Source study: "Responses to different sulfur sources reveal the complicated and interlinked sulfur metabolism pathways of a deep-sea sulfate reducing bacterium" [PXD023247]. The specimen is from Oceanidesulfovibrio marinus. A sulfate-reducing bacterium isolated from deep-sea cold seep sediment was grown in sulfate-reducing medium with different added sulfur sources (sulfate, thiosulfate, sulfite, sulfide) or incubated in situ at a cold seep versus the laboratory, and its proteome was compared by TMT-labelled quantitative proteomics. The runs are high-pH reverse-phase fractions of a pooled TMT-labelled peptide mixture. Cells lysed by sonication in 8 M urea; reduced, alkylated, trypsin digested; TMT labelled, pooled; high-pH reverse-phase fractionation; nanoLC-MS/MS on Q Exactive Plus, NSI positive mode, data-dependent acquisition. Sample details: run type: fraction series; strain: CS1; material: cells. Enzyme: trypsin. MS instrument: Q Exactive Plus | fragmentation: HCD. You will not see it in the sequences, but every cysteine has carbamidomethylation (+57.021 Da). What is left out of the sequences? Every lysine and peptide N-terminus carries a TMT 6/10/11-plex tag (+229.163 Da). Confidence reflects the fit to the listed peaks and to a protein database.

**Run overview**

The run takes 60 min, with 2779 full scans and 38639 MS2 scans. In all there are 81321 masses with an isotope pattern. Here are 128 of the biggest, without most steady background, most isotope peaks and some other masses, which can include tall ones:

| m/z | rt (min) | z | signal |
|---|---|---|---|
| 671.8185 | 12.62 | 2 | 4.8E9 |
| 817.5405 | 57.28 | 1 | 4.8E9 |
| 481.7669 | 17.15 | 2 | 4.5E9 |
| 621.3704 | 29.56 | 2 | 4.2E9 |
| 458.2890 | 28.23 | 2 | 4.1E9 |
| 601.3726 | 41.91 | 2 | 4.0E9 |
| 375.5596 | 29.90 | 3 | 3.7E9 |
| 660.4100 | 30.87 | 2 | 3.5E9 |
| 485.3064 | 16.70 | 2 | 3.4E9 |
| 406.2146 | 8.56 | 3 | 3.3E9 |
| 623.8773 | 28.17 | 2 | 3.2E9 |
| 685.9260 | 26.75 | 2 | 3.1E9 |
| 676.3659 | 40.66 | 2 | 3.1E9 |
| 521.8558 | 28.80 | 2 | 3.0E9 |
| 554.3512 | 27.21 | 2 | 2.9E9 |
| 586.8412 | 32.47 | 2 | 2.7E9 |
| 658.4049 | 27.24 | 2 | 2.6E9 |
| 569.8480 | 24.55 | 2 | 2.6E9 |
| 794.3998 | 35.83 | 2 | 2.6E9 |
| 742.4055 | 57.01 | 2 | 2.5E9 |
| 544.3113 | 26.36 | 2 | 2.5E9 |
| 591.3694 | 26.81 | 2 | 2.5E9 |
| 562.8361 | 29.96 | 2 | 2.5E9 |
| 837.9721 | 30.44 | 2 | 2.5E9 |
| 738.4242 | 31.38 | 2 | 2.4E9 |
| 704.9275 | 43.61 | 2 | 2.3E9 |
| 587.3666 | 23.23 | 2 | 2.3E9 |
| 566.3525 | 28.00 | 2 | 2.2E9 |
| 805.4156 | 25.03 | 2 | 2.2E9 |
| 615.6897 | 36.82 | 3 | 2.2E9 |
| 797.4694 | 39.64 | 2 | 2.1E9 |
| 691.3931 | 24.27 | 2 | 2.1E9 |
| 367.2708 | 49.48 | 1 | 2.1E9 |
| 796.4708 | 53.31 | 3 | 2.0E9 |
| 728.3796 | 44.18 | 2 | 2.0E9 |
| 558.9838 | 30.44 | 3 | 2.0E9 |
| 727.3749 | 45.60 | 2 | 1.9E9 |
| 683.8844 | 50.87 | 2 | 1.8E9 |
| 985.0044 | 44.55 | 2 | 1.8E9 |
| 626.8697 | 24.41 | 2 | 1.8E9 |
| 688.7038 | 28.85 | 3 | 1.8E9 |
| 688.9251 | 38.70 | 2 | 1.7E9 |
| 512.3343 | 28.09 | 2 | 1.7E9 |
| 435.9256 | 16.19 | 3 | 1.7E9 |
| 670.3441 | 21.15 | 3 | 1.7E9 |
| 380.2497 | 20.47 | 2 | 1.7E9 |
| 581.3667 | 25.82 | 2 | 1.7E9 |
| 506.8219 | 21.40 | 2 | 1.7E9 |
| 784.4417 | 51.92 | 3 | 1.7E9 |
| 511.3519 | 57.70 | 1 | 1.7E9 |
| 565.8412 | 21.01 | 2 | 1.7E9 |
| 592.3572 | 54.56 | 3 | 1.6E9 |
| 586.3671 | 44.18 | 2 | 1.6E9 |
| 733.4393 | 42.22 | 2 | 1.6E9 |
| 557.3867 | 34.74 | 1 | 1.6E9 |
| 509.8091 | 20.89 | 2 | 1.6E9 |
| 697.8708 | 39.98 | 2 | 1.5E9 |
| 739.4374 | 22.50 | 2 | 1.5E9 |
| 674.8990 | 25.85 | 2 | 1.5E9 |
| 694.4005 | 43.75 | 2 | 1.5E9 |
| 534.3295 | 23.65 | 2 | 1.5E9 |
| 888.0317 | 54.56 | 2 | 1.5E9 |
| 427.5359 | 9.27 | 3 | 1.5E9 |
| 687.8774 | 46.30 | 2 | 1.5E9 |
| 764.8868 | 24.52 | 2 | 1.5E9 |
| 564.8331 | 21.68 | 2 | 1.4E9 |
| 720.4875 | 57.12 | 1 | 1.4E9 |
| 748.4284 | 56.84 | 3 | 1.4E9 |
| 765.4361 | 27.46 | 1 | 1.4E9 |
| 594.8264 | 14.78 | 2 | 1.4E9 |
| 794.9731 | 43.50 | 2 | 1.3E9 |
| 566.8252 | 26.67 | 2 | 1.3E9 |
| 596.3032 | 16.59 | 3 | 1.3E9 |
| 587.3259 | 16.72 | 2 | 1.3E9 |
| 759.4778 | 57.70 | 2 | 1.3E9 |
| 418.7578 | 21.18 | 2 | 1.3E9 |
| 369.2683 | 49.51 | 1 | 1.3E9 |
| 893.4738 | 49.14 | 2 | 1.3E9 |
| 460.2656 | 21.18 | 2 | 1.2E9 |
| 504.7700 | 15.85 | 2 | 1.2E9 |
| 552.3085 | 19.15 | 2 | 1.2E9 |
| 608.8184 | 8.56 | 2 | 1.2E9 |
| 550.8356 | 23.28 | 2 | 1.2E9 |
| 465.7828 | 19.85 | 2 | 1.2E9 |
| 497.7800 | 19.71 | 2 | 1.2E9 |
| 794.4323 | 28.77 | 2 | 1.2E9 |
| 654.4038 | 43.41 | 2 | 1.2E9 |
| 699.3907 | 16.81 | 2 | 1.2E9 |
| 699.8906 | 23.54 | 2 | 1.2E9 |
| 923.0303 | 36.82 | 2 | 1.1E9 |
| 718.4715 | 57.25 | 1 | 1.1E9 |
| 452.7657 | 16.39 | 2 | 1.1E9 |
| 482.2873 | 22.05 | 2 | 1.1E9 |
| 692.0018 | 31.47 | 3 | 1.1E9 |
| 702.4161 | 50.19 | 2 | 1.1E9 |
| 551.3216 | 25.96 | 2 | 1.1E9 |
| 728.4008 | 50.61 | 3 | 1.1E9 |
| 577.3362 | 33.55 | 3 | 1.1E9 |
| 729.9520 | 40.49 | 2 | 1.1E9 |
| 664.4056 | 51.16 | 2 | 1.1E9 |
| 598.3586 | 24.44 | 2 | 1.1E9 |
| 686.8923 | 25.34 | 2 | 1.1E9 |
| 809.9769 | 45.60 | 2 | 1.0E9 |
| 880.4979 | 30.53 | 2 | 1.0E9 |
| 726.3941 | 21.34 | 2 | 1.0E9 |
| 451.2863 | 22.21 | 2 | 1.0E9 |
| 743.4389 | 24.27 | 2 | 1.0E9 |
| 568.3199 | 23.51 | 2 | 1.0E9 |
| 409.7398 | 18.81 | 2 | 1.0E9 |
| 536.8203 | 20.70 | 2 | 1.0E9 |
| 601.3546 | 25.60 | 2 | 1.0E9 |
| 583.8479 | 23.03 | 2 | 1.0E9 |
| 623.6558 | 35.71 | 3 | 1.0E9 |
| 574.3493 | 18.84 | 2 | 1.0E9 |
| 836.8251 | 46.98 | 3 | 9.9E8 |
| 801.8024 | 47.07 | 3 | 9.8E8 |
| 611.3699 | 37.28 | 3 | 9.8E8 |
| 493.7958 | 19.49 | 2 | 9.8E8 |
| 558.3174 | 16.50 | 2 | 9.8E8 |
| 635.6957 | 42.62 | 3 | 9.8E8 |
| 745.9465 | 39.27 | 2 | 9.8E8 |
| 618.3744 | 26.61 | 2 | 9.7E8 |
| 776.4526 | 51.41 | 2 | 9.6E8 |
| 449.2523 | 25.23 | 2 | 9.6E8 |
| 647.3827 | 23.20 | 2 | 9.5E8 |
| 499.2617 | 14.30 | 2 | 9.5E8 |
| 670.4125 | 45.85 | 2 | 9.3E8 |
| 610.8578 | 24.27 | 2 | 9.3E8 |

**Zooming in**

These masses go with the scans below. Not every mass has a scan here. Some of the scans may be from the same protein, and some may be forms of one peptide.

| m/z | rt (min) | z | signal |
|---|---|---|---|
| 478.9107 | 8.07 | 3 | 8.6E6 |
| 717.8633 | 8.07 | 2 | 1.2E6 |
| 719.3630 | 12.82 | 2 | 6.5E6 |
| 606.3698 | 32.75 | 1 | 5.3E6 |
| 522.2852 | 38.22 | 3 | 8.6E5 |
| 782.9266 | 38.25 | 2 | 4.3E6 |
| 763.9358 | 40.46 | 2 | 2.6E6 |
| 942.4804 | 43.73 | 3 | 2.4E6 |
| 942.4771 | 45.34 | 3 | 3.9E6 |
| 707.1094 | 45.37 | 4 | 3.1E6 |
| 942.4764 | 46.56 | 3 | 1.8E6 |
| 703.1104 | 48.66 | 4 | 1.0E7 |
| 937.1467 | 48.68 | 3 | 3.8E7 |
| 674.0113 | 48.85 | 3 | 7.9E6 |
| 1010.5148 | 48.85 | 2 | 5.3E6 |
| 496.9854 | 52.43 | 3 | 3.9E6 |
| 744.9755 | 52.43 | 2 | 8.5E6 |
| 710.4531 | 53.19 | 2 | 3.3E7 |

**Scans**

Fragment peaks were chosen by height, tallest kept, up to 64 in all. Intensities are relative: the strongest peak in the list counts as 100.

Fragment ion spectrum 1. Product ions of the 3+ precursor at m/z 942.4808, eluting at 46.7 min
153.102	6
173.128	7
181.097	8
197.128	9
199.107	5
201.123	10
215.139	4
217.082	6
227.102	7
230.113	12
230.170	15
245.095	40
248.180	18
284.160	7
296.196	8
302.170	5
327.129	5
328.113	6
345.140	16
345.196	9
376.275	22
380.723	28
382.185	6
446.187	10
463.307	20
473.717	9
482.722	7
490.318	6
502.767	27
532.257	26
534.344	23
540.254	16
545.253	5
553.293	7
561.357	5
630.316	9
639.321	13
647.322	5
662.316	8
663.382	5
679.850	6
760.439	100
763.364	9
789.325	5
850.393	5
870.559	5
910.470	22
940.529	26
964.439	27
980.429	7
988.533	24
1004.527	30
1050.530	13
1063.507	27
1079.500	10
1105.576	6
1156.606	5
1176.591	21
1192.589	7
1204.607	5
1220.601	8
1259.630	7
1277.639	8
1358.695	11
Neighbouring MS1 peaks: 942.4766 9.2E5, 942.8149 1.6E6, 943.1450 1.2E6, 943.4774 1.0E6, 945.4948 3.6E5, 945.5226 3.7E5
Assignment: DWMTSNVITVTQDTPM[Oxidation]PEASK (firm)
Annotated peaks: 760.439 = y5+, 245.095 = PM[Oxidation] internal, 1004.527 = y7+, 380.723 = y5++, 964.439 = b6+, 1063.507 = b7+, 502.767 = y7++, 940.529 = y7-CH4SO+, 534.344 = y3+, 376.275 = y1+, 1176.591 = b8+, 463.307 = y2+, 345.140 = TQD internal, 230.170 = intact tag, 230.113 = TQ internal, 1358.695 = b10-H2O+, 201.123 = TV internal, 446.187 = TQDT internal, 197.128 = IT-H2O internal, 763.364 = b4+, 345.196 = b1+, 181.097 = TP-H2O internal, 1277.639 = b9+, 1220.601 = y9+, 662.316 = b3+, 1259.630 = b9-H2O+, 553.293 = y8++, 173.128 = TV-CO internal, 227.102 = PE internal, 284.160 = TVT-H2O internal, 217.082 = DT internal, 1105.576 = y8+, 302.170 = TVT internal, 850.393 = b5+, 1156.606 = y9-CH4SO+, 199.107 = TP internal, 327.129 = TQD-H2O internal, 663.382 = y4+, 215.139 = IT internal

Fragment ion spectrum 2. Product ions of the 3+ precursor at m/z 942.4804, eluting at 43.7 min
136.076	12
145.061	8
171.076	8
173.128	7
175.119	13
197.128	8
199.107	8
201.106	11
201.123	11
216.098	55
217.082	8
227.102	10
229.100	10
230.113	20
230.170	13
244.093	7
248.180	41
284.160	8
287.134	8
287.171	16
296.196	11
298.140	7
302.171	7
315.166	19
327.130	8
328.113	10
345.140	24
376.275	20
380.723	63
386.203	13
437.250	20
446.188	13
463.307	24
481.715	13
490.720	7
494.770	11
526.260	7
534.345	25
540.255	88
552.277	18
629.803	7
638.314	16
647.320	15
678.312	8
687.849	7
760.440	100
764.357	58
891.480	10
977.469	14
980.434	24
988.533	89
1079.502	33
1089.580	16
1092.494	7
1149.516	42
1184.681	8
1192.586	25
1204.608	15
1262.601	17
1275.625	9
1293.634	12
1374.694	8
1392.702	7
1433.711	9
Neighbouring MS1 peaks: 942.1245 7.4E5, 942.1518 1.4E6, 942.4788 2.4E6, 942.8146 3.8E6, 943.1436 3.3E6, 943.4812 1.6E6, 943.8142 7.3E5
Same precursor as scan 1, but 3 min earlier. A modification may sit on another residue here, which would move the fragments between the two sites. Shared peaks include scan 1's y1+, y2+, y3+, y5+ and y5++.
Assignment: DWM[Oxidation]TSNVITVTQDTPMPEASK (firm)
Annotated peaks: 760.440 = y5+, 988.533 = y7+, 380.723 = y5++, 216.098 = QD-CO internal, 1079.502 = b7+, 534.345 = y3+, 1192.586 = b8+, 345.140 = TQD internal, 980.434 = b6+, 463.307 = y2+, 376.275 = y1+, 230.113 = TQ internal, 1089.580 = y8+, 1204.608 = y9+, 230.170 = intact tag, 446.188 = TQDT internal, 1293.634 = b9+, 201.123 = TV internal, 494.770 = y7++, 201.106 = PM-CO internal, 227.102 = PE internal, 229.100 = PM internal, 891.480 = y6+, 1275.625 = b9-H2O+, 1433.711 = y11+, 284.160 = TVT-H2O internal, 678.312 = b3+, 1374.694 = b10-H2O+, 199.107 = TP internal, 327.130 = TQD-H2O internal, 217.082 = DT internal, 173.128 = TV-CO internal, 1392.702 = b10+, 244.093 = QD internal, 302.171 = TVT internal, 298.140 = PEA internal

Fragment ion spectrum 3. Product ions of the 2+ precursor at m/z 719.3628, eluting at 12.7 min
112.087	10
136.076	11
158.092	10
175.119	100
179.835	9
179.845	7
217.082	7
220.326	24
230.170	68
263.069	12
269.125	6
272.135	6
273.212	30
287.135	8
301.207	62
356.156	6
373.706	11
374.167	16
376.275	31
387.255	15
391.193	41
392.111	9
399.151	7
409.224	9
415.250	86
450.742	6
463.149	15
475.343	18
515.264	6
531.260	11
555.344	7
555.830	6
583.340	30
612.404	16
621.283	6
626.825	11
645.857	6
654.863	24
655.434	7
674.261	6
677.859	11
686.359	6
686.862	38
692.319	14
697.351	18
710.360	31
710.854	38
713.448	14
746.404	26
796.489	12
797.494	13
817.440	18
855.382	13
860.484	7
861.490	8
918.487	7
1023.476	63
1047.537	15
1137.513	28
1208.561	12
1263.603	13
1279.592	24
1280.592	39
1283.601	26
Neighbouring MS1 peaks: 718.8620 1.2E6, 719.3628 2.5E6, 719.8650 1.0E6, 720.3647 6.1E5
Assignment: ANPAYATESER (firm)
Annotated peaks: 175.119 = y1+, 415.250 = b2+, 230.170 = intact tag, 1023.476 = y9+, 301.207 = b1+, 391.193 = y3+, 710.854 = prec-NH3++, 710.360 = prec-H2O++, 583.340 = b4+, 273.212 = a1+, 1137.513 = y10+, 746.404 = b5+, 817.440 = b6+, 374.167 = y3-NH3+, 387.255 = a2+, 1047.537 = b8+, 692.319 = y6+, 855.382 = y7+, 1263.603 = b10+, 136.076 = Y immonium, 112.087 = R-NH3 immonium, 158.092 = y1-NH3+, 287.135 = y2-NH3+, 555.344 = a4+, 217.082 = ES internal, 918.487 = b7+, 621.283 = y5+

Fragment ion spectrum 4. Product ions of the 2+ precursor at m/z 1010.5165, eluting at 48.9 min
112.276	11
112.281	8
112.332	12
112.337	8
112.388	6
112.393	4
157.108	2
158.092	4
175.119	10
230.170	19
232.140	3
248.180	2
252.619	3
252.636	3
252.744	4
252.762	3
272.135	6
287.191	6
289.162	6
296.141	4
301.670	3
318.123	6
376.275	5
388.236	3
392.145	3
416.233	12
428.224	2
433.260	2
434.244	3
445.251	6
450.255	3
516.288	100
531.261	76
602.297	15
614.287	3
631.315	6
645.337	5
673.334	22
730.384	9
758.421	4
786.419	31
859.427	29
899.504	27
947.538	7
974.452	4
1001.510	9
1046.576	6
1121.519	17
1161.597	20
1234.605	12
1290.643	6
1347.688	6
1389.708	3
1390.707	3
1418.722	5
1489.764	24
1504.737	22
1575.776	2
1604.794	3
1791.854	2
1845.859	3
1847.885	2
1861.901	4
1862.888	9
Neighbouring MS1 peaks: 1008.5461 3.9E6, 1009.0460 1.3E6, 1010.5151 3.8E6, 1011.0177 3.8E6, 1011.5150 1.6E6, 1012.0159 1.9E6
Assignment: GEDAALIFDEVDAGVGGR (firm)
Annotated peaks: 516.288 = y6+, 531.261 = b3+, 786.419 = b6+, 859.427 = y9+, 899.504 = b7+, 1489.764 = y15+, 673.334 = b5+, 1504.737 = b12+, 1161.597 = b9+, 230.170 = intact tag, 1121.519 = y11+, 602.297 = b4+, 1234.605 = y12+, 416.233 = b2+, 175.119 = y1+, 1001.510 = prec-H2O++, 730.384 = y8+, 1347.688 = y13+, 1290.643 = b10+, 445.251 = y5+, 631.315 = y7+, 287.191 = b1+, 289.162 = y3+, 1046.576 = b8+, 272.135 = y3-NH3+, 1418.722 = y14+, 645.337 = a5+, 974.452 = y10+, 158.092 = y1-NH3+, 758.421 = a6+, 1604.794 = y16+, 1390.707 = b11+ 13C, 232.140 = y2+, 1389.708 = b11+, 392.145 = FDE internal, 614.287 = y7-NH3+, 428.224 = y5-NH3+, 157.108 = y1-H2O+, 1575.776 = b13+

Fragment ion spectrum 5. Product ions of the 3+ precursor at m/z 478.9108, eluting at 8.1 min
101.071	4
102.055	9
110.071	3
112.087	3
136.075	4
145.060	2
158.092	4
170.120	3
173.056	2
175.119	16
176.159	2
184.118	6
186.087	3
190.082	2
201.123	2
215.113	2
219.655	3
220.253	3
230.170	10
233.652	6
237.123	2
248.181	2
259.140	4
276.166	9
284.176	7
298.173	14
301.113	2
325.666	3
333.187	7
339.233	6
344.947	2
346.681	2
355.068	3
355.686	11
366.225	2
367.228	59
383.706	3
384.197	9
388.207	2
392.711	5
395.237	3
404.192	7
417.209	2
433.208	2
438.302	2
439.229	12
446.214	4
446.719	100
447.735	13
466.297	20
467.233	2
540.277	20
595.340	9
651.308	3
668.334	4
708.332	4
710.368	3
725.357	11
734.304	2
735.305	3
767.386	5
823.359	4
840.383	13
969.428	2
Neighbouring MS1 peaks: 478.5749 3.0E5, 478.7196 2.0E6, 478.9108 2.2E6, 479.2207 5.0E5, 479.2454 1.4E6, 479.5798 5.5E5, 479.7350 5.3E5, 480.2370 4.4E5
Assignment: HVEN[Deamidated]GQTYTR (firm)
Annotated peaks: 367.228 = b1+, 466.297 = b2+, 540.277 = y4+, 175.119 = y1+, 298.173 = b3++, 840.383 = y7+, 439.229 = y3+, 725.357 = y6+, 355.686 = b4++, 230.170 = intact tag, 384.197 = b5++, 595.340 = b3+, 102.055 = E immonium, 276.166 = y2+, 184.118 = b1++, 339.233 = a1+, 233.652 = b2++, 767.386 = b5+, 158.092 = y1-NH3+, 101.071 = Q immonium, 668.334 = y5+, 136.075 = Y immonium, 708.332 = y6-NH3+, 259.140 = y2-NH3+, 823.359 = y7-NH3+, 110.071 = H immonium, 651.308 = y5-NH3+, 710.368 = b4+, 112.087 = R-NH3 immonium, 325.666 = y5-H2O++, 186.087 = GQ internal, 301.113 = N[Deamidated]GQ internal, 346.681 = b4-H2O++, 145.060 = N[Deamidated]G-CO internal, 969.428 = y8+, 173.056 = N[Deamidated]G internal, 438.302 = a2+

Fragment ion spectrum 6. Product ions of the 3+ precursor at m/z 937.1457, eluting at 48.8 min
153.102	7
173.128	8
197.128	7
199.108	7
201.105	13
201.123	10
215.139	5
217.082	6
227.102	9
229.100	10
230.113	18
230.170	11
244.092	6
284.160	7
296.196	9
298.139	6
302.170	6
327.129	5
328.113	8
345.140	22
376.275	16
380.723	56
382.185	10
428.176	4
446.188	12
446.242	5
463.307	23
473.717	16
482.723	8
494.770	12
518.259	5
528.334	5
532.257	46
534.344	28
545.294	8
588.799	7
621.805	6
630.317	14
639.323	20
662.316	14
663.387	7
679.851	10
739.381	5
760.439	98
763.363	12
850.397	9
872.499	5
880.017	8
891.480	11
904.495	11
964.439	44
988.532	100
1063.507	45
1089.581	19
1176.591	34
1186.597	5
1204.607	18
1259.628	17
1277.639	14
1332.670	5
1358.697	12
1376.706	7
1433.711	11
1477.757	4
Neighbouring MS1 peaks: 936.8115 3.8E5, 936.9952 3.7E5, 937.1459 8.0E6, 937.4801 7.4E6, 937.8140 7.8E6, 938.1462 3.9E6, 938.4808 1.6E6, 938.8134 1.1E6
Compared with scan 2, the neutral mass is about 16.00 Da lighter. Shared peaks include that scan's y5+, y5++, y6+, y7+, y7++, y8+, y9+ and y11+. Moved by the same mass: scan 2's b3+ to 662.316, b6+ to 964.439, b7+ to 1063.507, b8+ to 1176.591, b9+ to 1277.639.
Assignment: DWMTSNVITVTQDTPMPEASK (firm)
Annotated peaks: 988.532 = y7+, 760.439 = y5+, 380.723 = y5++, 1063.507 = b7+, 964.439 = b6+, 1176.591 = b8+, 534.344 = y3+, 463.307 = y2+, 345.140 = TQD internal, 1089.581 = y8+, 230.113 = TQ internal, 1204.607 = y9+, 1259.628 = b9-H2O+, 376.275 = y1+, 662.316 = b3+, 1277.639 = b9+, 201.105 = PM-CO internal, 446.188 = TQDT internal, 1358.697 = b10-H2O+, 763.363 = b4+, 494.770 = y7++, 891.480 = y6+, 230.170 = intact tag, 1433.711 = y11+, 229.100 = PM internal, 201.123 = TV internal, 227.102 = PE internal, 850.397 = b5+, 173.128 = TV-CO internal, 545.294 = y8++, 663.387 = y4+, 199.108 = TP internal, 197.128 = IT-H2O internal, 284.160 = TVT-H2O internal, 1376.706 = b10+, 217.082 = DT internal, 302.170 = TVT internal, 244.092 = QD internal, 298.139 = PEA internal, 1332.670 = y10+, 327.129 = TQD-H2O internal, 446.242 = y6++, 1186.597 = y9-H2O+, 215.139 = IT internal, 1477.757 = b11+

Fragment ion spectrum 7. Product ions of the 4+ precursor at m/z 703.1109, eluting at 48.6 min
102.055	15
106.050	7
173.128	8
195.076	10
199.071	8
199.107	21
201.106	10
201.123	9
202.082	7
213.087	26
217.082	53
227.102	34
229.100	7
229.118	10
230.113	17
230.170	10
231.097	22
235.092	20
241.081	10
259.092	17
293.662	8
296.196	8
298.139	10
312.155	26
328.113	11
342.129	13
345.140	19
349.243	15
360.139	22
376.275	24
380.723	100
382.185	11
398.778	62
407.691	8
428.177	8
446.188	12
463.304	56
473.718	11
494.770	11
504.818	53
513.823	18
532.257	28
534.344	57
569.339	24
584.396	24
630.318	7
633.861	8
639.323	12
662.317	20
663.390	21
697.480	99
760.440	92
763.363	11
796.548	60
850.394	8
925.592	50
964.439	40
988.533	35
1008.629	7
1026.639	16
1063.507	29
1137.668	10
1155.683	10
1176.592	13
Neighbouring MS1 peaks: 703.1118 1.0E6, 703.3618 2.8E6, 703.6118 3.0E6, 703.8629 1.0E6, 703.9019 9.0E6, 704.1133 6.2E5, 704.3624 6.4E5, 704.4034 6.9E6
Same neutral mass as scan 6, at another charge and at about the same time. Recurring here: that scan's y1+, y2+, y3+, y4+, y5+, y5++, y7+ and y7++.
Assignment: DWMTSNVITVTQDTPMPEASK (firm)
Annotated peaks: 380.723 = y5++, 760.440 = y5+, 534.344 = y3+, 463.304 = y2+, 964.439 = b6+, 988.533 = y7+, 1063.507 = b7+, 376.275 = y1+, 663.390 = y4+, 662.317 = b3+, 345.140 = TQD internal, 102.055 = E immonium, 1176.592 = b8+, 446.188 = TQDT internal, 763.363 = b4+, 494.770 = y7++, 230.170 = intact tag, 298.139 = PEA internal, 850.394 = b5+

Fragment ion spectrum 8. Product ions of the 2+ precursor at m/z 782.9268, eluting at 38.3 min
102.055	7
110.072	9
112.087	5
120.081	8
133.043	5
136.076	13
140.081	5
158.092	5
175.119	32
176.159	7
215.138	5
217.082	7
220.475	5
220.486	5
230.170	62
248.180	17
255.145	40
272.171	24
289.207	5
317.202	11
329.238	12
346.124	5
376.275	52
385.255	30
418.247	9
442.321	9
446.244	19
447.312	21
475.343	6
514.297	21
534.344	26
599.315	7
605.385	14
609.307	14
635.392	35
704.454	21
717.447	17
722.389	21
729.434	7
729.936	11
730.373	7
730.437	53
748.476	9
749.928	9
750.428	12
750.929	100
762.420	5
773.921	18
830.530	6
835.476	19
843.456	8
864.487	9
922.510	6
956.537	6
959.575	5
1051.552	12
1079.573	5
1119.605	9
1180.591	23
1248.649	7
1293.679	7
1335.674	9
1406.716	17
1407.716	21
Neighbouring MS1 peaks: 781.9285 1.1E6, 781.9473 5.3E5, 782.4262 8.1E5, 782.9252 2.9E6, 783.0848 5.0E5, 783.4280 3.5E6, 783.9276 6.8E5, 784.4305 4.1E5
Assignment: SEYLISEELPR (firm)
Annotated peaks: 230.170 = intact tag, 255.145 = y2-NH3+, 175.119 = y1+, 385.255 = y3+, 272.171 = y2+, 1180.591 = b8+, 722.389 = b4+, 514.297 = y4+, 835.476 = b5+, 446.244 = b2+, 773.921 = prec-H2O++, 609.307 = b3+, 136.076 = Y immonium, 1051.552 = b7+, 317.202 = b1+, 1119.605 = y9+, 418.247 = a2+, 843.456 = y7+, 1248.649 = y10+, 1293.679 = b9+, 102.055 = E immonium, 730.373 = y6+, 922.510 = b6+, 956.537 = y8+, 112.087 = R-NH3 immonium, 158.092 = y1-NH3+, 346.124 = SEE internal, 289.207 = a1+

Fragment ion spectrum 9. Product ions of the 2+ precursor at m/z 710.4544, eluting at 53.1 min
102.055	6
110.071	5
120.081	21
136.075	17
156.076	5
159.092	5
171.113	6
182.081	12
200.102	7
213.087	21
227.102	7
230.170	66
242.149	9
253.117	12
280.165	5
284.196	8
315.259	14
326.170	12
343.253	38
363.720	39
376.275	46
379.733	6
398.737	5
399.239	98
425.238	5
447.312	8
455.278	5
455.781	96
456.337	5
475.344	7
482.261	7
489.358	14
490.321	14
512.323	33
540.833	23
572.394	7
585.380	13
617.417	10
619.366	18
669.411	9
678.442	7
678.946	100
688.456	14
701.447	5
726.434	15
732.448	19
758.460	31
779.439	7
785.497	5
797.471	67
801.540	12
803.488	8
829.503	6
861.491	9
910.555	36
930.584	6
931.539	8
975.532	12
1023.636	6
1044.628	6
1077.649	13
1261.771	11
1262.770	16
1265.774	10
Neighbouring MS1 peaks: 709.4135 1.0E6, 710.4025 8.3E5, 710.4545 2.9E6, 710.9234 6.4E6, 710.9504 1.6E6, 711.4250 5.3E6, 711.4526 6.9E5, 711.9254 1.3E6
Assignment: LFELAQLK (firm)
Annotated peaks: 230.170 = intact tag, 376.275 = y1+, 343.253 = b1+, 120.081 = F immonium, 732.448 = b4+, 619.366 = b3+, 688.456 = y4+, 315.259 = a1+, 489.358 = y2+, 490.321 = b2+, 1077.649 = y7+, 801.540 = y5+, 617.417 = y3+, 803.488 = b5+, 931.539 = b6+, 1044.628 = b7+, 930.584 = y6+, 102.055 = E immonium, 701.447 = prec-H2O++

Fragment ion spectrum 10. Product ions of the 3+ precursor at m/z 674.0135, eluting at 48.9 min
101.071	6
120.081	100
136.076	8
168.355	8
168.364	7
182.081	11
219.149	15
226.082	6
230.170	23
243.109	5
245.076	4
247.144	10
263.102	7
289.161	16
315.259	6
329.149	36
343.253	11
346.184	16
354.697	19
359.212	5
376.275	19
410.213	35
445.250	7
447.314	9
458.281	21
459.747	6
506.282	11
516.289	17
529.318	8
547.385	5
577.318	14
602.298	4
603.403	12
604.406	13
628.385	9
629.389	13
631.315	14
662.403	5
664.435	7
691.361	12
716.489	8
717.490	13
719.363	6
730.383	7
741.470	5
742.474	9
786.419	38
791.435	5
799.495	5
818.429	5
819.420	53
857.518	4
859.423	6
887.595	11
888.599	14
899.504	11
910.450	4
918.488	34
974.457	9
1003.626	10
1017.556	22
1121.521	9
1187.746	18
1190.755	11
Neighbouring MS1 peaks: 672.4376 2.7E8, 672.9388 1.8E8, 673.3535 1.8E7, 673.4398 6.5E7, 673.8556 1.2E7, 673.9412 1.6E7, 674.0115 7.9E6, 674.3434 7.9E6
The same neutral mass as scan 4, at another charge and at about the same time. Shared peaks include scan 4's y3+, y5+, y6+, y7+, y8+, y9+, y10+ and y11+.
Assignment: GEDAALIFDEVDAGVGGR (firm)
Annotated peaks: 120.081 = F immonium, 786.419 = b6+, 230.170 = intact tag, 516.289 = y6+, 289.161 = y3+, 631.315 = y7+, 899.504 = b7+, 1121.521 = y11+, 974.457 = y10+, 730.383 = y8+, 445.250 = y5+, 859.423 = y9+, 602.298 = b4+

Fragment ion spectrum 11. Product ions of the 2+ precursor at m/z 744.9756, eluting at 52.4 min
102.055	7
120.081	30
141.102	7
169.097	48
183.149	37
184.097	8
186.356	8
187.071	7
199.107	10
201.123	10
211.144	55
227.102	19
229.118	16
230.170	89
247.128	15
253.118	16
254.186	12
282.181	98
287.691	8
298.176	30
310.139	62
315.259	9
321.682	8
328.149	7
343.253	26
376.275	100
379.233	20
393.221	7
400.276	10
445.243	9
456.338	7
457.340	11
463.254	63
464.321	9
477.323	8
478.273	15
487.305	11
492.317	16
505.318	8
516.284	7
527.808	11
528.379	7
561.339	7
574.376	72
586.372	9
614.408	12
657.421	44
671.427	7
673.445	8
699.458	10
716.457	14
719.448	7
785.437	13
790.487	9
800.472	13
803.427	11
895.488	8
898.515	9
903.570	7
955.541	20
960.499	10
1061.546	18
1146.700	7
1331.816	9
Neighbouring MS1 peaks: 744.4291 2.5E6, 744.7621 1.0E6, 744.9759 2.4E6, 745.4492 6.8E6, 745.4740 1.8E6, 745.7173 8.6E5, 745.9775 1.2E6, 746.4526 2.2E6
Assignment: LGSVLATLEK (firm)
Annotated peaks: 376.275 = y1+, 230.170 = intact tag, 343.253 = b1+, 487.305 = b3+, 699.458 = b5+, 400.276 = b2+, 586.372 = b4+, 790.487 = y5+, 315.259 = a1+, 505.318 = y2+, 719.448 = y4+, 903.570 = y6+, 102.055 = E immonium, 1146.700 = y9+

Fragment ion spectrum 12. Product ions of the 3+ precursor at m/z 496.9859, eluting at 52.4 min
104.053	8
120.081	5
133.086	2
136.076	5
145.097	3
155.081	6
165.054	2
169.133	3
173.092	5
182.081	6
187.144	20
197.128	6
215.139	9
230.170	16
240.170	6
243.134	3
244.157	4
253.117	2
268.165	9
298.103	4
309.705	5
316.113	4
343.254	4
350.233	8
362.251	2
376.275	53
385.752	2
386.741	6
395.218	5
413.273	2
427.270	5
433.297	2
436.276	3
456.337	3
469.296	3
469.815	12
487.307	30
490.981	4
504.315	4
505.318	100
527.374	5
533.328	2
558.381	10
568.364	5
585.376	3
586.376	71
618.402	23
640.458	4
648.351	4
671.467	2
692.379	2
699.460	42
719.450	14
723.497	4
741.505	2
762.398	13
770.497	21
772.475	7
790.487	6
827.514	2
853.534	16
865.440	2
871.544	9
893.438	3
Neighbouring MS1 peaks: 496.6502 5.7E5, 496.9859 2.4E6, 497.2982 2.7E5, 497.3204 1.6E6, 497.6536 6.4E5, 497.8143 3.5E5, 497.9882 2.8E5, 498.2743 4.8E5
The same neutral mass as scan 11, in a different charge state and at about the same time. Recurring here: that scan's b1+, b3+, b4+, b5+, y1+, y2+, y4+ and y5+.
Assignment: LGSVLATLEK (firm)
Annotated peaks: 505.318 = y2+, 586.376 = b4+, 376.275 = y1+, 699.460 = b5+, 487.307 = b3+, 618.402 = y3+, 770.497 = b6+, 187.144 = TL-CO internal, 853.534 = b7-H2O+, 230.170 = intact tag, 719.450 = y4+, 558.381 = a4+, 215.139 = TL internal, 871.544 = b7+, 772.475 = y5-H2O+, 155.081 = AT-H2O internal, 790.487 = y5+, 197.128 = TL-H2O internal, 386.741 = y5-H2O++, 173.092 = AT internal, 309.705 = y3++, 568.364 = b4-H2O+, 343.254 = b1+, 490.981 = prec-H2O+++, 244.157 = y2-H2O++, 145.097 = AT-CO internal, 243.134 = LE internal, 469.296 = b3-H2O+, 671.467 = a5+

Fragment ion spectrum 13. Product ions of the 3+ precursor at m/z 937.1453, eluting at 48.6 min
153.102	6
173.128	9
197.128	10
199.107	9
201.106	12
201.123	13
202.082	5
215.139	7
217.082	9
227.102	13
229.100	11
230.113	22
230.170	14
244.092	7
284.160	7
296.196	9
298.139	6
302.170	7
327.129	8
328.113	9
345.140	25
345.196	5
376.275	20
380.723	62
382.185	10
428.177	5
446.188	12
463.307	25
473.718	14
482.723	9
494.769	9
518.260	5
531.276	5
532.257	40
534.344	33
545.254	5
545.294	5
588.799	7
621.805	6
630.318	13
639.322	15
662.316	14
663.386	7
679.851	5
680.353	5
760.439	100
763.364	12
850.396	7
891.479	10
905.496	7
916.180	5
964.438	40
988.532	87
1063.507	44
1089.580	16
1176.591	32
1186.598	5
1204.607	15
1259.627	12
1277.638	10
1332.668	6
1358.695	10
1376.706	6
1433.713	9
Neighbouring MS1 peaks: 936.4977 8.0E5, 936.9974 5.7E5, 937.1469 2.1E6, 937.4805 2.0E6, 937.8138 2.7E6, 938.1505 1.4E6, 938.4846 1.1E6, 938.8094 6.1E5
Same neutral mass as scan 7, in a different charge state and at about the same time. Recurring here: that scan's y1+, y2+, y3+, y4+, y5+, y5++, y7+ and y7++.
Assignment: DWMTSNVITVTQDTPMPEASK (firm)
Annotated peaks: 760.439 = y5+, 988.532 = y7+, 380.723 = y5++, 1063.507 = b7+, 964.438 = b6+, 534.344 = y3+, 1176.591 = b8+, 345.140 = TQD internal, 463.307 = y2+, 230.113 = TQ internal, 376.275 = y1+, 1089.580 = y8+, 1204.607 = y9+, 230.170 = intact tag, 662.316 = b3+, 227.102 = PE internal, 201.123 = TV internal, 1259.627 = b9-H2O+, 201.106 = PM-CO internal, 446.188 = TQDT internal, 763.364 = b4+, 229.100 = PM internal, 1277.638 = b9+, 1358.695 = b10-H2O+, 197.128 = IT-H2O internal, 891.479 = y6+, 217.082 = DT internal, 173.128 = TV-CO internal, 199.107 = TP internal, 494.769 = y7++, 1433.713 = y11+, 327.129 = TQD-H2O internal, 244.092 = QD internal, 663.386 = y4+, 850.396 = b5+, 284.160 = TVT-H2O internal, 302.170 = TVT internal, 215.139 = IT internal, 298.139 = PEA internal, 1376.706 = b10+, 1332.668 = y10+, 531.276 = b2+, 345.196 = b1+, 202.082 = SN internal, 545.294 = y8++, 1186.598 = y9-H2O+

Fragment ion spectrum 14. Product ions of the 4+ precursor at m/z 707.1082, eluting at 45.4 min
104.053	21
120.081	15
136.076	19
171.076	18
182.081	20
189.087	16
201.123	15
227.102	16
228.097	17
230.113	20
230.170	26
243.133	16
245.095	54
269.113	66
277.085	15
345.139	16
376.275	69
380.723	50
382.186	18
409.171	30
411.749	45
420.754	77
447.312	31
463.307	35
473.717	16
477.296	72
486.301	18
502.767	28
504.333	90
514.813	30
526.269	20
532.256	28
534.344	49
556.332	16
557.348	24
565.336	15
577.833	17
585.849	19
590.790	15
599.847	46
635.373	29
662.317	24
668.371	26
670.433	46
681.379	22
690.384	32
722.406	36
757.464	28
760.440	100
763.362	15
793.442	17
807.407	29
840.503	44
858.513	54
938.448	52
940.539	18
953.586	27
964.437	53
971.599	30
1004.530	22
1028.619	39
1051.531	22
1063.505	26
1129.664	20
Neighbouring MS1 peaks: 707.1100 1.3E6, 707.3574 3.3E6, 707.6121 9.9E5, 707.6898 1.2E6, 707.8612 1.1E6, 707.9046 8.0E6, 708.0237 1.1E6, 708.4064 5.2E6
The same neutral mass as scan 2, in a different charge state, but 2 min later. A modification may sit on another residue here, which would move the fragments between the two sites. The peaks in common include scan 2's y1+, y2+, y3+, y5+ and y5++.
Assignment: DWMTSNVITVTQDTPM[Oxidation]PEASK (good)
Annotated peaks: 760.440 = y5+, 376.275 = y1+, 964.437 = b6+, 380.723 = y5++, 534.344 = y3+, 463.307 = y2+, 502.767 = y7++, 1063.505 = b7+, 230.170 = intact tag, 662.317 = b3+, 1004.530 = y7+, 104.053 = M immonium, 345.139 = TQD internal, 763.362 = b4+

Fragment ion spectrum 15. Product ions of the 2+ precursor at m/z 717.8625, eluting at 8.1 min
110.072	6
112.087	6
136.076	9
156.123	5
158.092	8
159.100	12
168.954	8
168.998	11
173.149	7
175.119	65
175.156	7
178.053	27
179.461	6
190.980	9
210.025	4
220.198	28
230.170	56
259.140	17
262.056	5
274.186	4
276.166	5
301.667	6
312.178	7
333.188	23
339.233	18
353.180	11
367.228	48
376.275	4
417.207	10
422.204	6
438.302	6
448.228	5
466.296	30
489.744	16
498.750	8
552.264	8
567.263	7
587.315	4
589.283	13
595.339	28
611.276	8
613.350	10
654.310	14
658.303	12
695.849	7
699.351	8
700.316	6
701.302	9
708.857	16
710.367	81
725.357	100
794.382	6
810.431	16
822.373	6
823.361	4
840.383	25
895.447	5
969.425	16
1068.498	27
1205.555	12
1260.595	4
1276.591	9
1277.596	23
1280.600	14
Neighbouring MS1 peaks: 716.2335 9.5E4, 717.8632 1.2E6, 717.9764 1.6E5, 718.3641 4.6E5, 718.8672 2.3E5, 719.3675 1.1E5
The same neutral mass as scan 5, in a different charge state and at about the same time. Shared peaks include that scan's b2+, b3+, b4+, y1+, y2+, y6+, y7+ and y8+.
Assignment: HVEN[Deamidated]GQTYTR (firm)
Annotated peaks: 725.357 = y6+, 710.367 = b4+, 175.119 = y1+, 230.170 = intact tag, 367.228 = b1+, 466.296 = b2+, 595.339 = b3+, 1068.498 = y9+, 840.383 = y7+, 339.233 = a1+, 259.140 = y2-NH3+, 969.425 = y8+, 489.744 = b7-H2O++, 708.857 = prec-H2O++, 136.076 = Y immonium, 158.092 = y1-NH3+, 498.750 = b7++, 110.072 = H immonium, 438.302 = a2+, 822.373 = y7-H2O+, 422.204 = y3-NH3+, 112.087 = R-NH3 immonium, 895.447 = b6+, 276.166 = y2+, 448.228 = b6++, 823.361 = y7-NH3+, 1260.595 = b9+

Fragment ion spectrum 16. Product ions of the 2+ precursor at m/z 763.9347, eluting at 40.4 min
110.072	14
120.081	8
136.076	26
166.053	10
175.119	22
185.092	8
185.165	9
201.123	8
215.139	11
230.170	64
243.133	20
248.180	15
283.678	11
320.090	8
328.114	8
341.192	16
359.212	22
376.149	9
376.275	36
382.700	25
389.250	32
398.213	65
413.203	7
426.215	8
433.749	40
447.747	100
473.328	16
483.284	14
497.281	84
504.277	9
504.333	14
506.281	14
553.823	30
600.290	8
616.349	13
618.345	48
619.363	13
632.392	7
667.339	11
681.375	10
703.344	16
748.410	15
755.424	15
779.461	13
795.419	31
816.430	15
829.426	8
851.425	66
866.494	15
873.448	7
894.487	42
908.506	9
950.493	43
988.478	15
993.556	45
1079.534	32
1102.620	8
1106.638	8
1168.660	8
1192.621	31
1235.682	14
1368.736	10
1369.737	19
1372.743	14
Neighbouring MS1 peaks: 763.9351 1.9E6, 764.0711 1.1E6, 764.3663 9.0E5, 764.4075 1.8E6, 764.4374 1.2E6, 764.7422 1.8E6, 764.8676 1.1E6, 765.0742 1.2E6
Assignment: EFLEFQQK (good)
Annotated peaks: 230.170 = intact tag, 376.275 = y1+, 359.212 = b1+, 748.410 = b4+, 755.424 = prec-NH3++, 506.281 = b2+, 504.333 = y2+, 779.461 = y4+, 619.363 = b3+, 908.506 = y5+, 120.081 = F immonium, 1168.660 = y7+, 632.392 = y3+

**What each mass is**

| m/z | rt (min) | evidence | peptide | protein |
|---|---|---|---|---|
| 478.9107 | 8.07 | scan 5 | HVEN[Deamidated]GQTYTR | DNA repair protein RecN (A0ABX6NF48) |
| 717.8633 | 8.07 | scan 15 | HVEN[Deamidated]GQTYTR | DNA repair protein RecN (A0ABX6NF48) |
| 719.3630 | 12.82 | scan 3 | ANPAYATESER | DNA repair protein RecN (A0ABX6NF48) |
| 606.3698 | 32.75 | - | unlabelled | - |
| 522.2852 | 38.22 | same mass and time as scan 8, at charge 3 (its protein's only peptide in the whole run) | SEYLISEELPR | Aminotransferase class V-fold PLP-dependent enzyme (A0A6P1ZHF9) (rests on one peptide) |
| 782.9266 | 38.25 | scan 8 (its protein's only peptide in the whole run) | SEYLISEELPR | Aminotransferase class V-fold PLP-dependent enzyme (A0A6P1ZHF9) (rests on one peptide) |
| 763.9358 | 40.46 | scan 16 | EFLEFQQK | DNA repair protein RecN (A0ABX6NF48) |
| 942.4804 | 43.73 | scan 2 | DWM[Oxidation]TSNVITVTQDTPMPEASK | CBS domain-containing protein (A0A6P1ZHV5) |
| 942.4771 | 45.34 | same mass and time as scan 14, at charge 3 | DWMTSNVITVTQDTPM[Oxidation]PEASK | CBS domain-containing protein (A0A6P1ZHV5) |
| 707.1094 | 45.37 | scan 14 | DWMTSNVITVTQDTPM[Oxidation]PEASK | CBS domain-containing protein (A0A6P1ZHV5) |
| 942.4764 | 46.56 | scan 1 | DWMTSNVITVTQDTPM[Oxidation]PEASK | CBS domain-containing protein (A0A6P1ZHV5) |
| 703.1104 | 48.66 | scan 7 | DWMTSNVITVTQDTPMPEASK | CBS domain-containing protein (A0A6P1ZHV5) |
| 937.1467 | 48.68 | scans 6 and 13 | DWMTSNVITVTQDTPMPEASK | CBS domain-containing protein (A0A6P1ZHV5) |
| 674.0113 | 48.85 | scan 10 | GEDAALIFDEVDAGVGGR | DNA repair protein RecN (A0ABX6NF48) |
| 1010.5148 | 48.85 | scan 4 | GEDAALIFDEVDAGVGGR | DNA repair protein RecN (A0ABX6NF48) |
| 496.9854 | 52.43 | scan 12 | LGSVLATLEK | DNA repair protein RecN (A0ABX6NF48) |
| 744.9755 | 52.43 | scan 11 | LGSVLATLEK | DNA repair protein RecN (A0ABX6NF48) |
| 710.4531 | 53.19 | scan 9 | LFELAQLK | DNA repair protein RecN (A0ABX6NF48) |

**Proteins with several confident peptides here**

- Scans 3, 4, 5, 9, 10, 11, 12, 15 and 16: 6 peptides of DNA repair protein RecN (E8L03_05300, A0ABX6NF48). These scans cover residues 173-180, 234-254, 289-296, 446-463 and 503-512 of its 544 residues.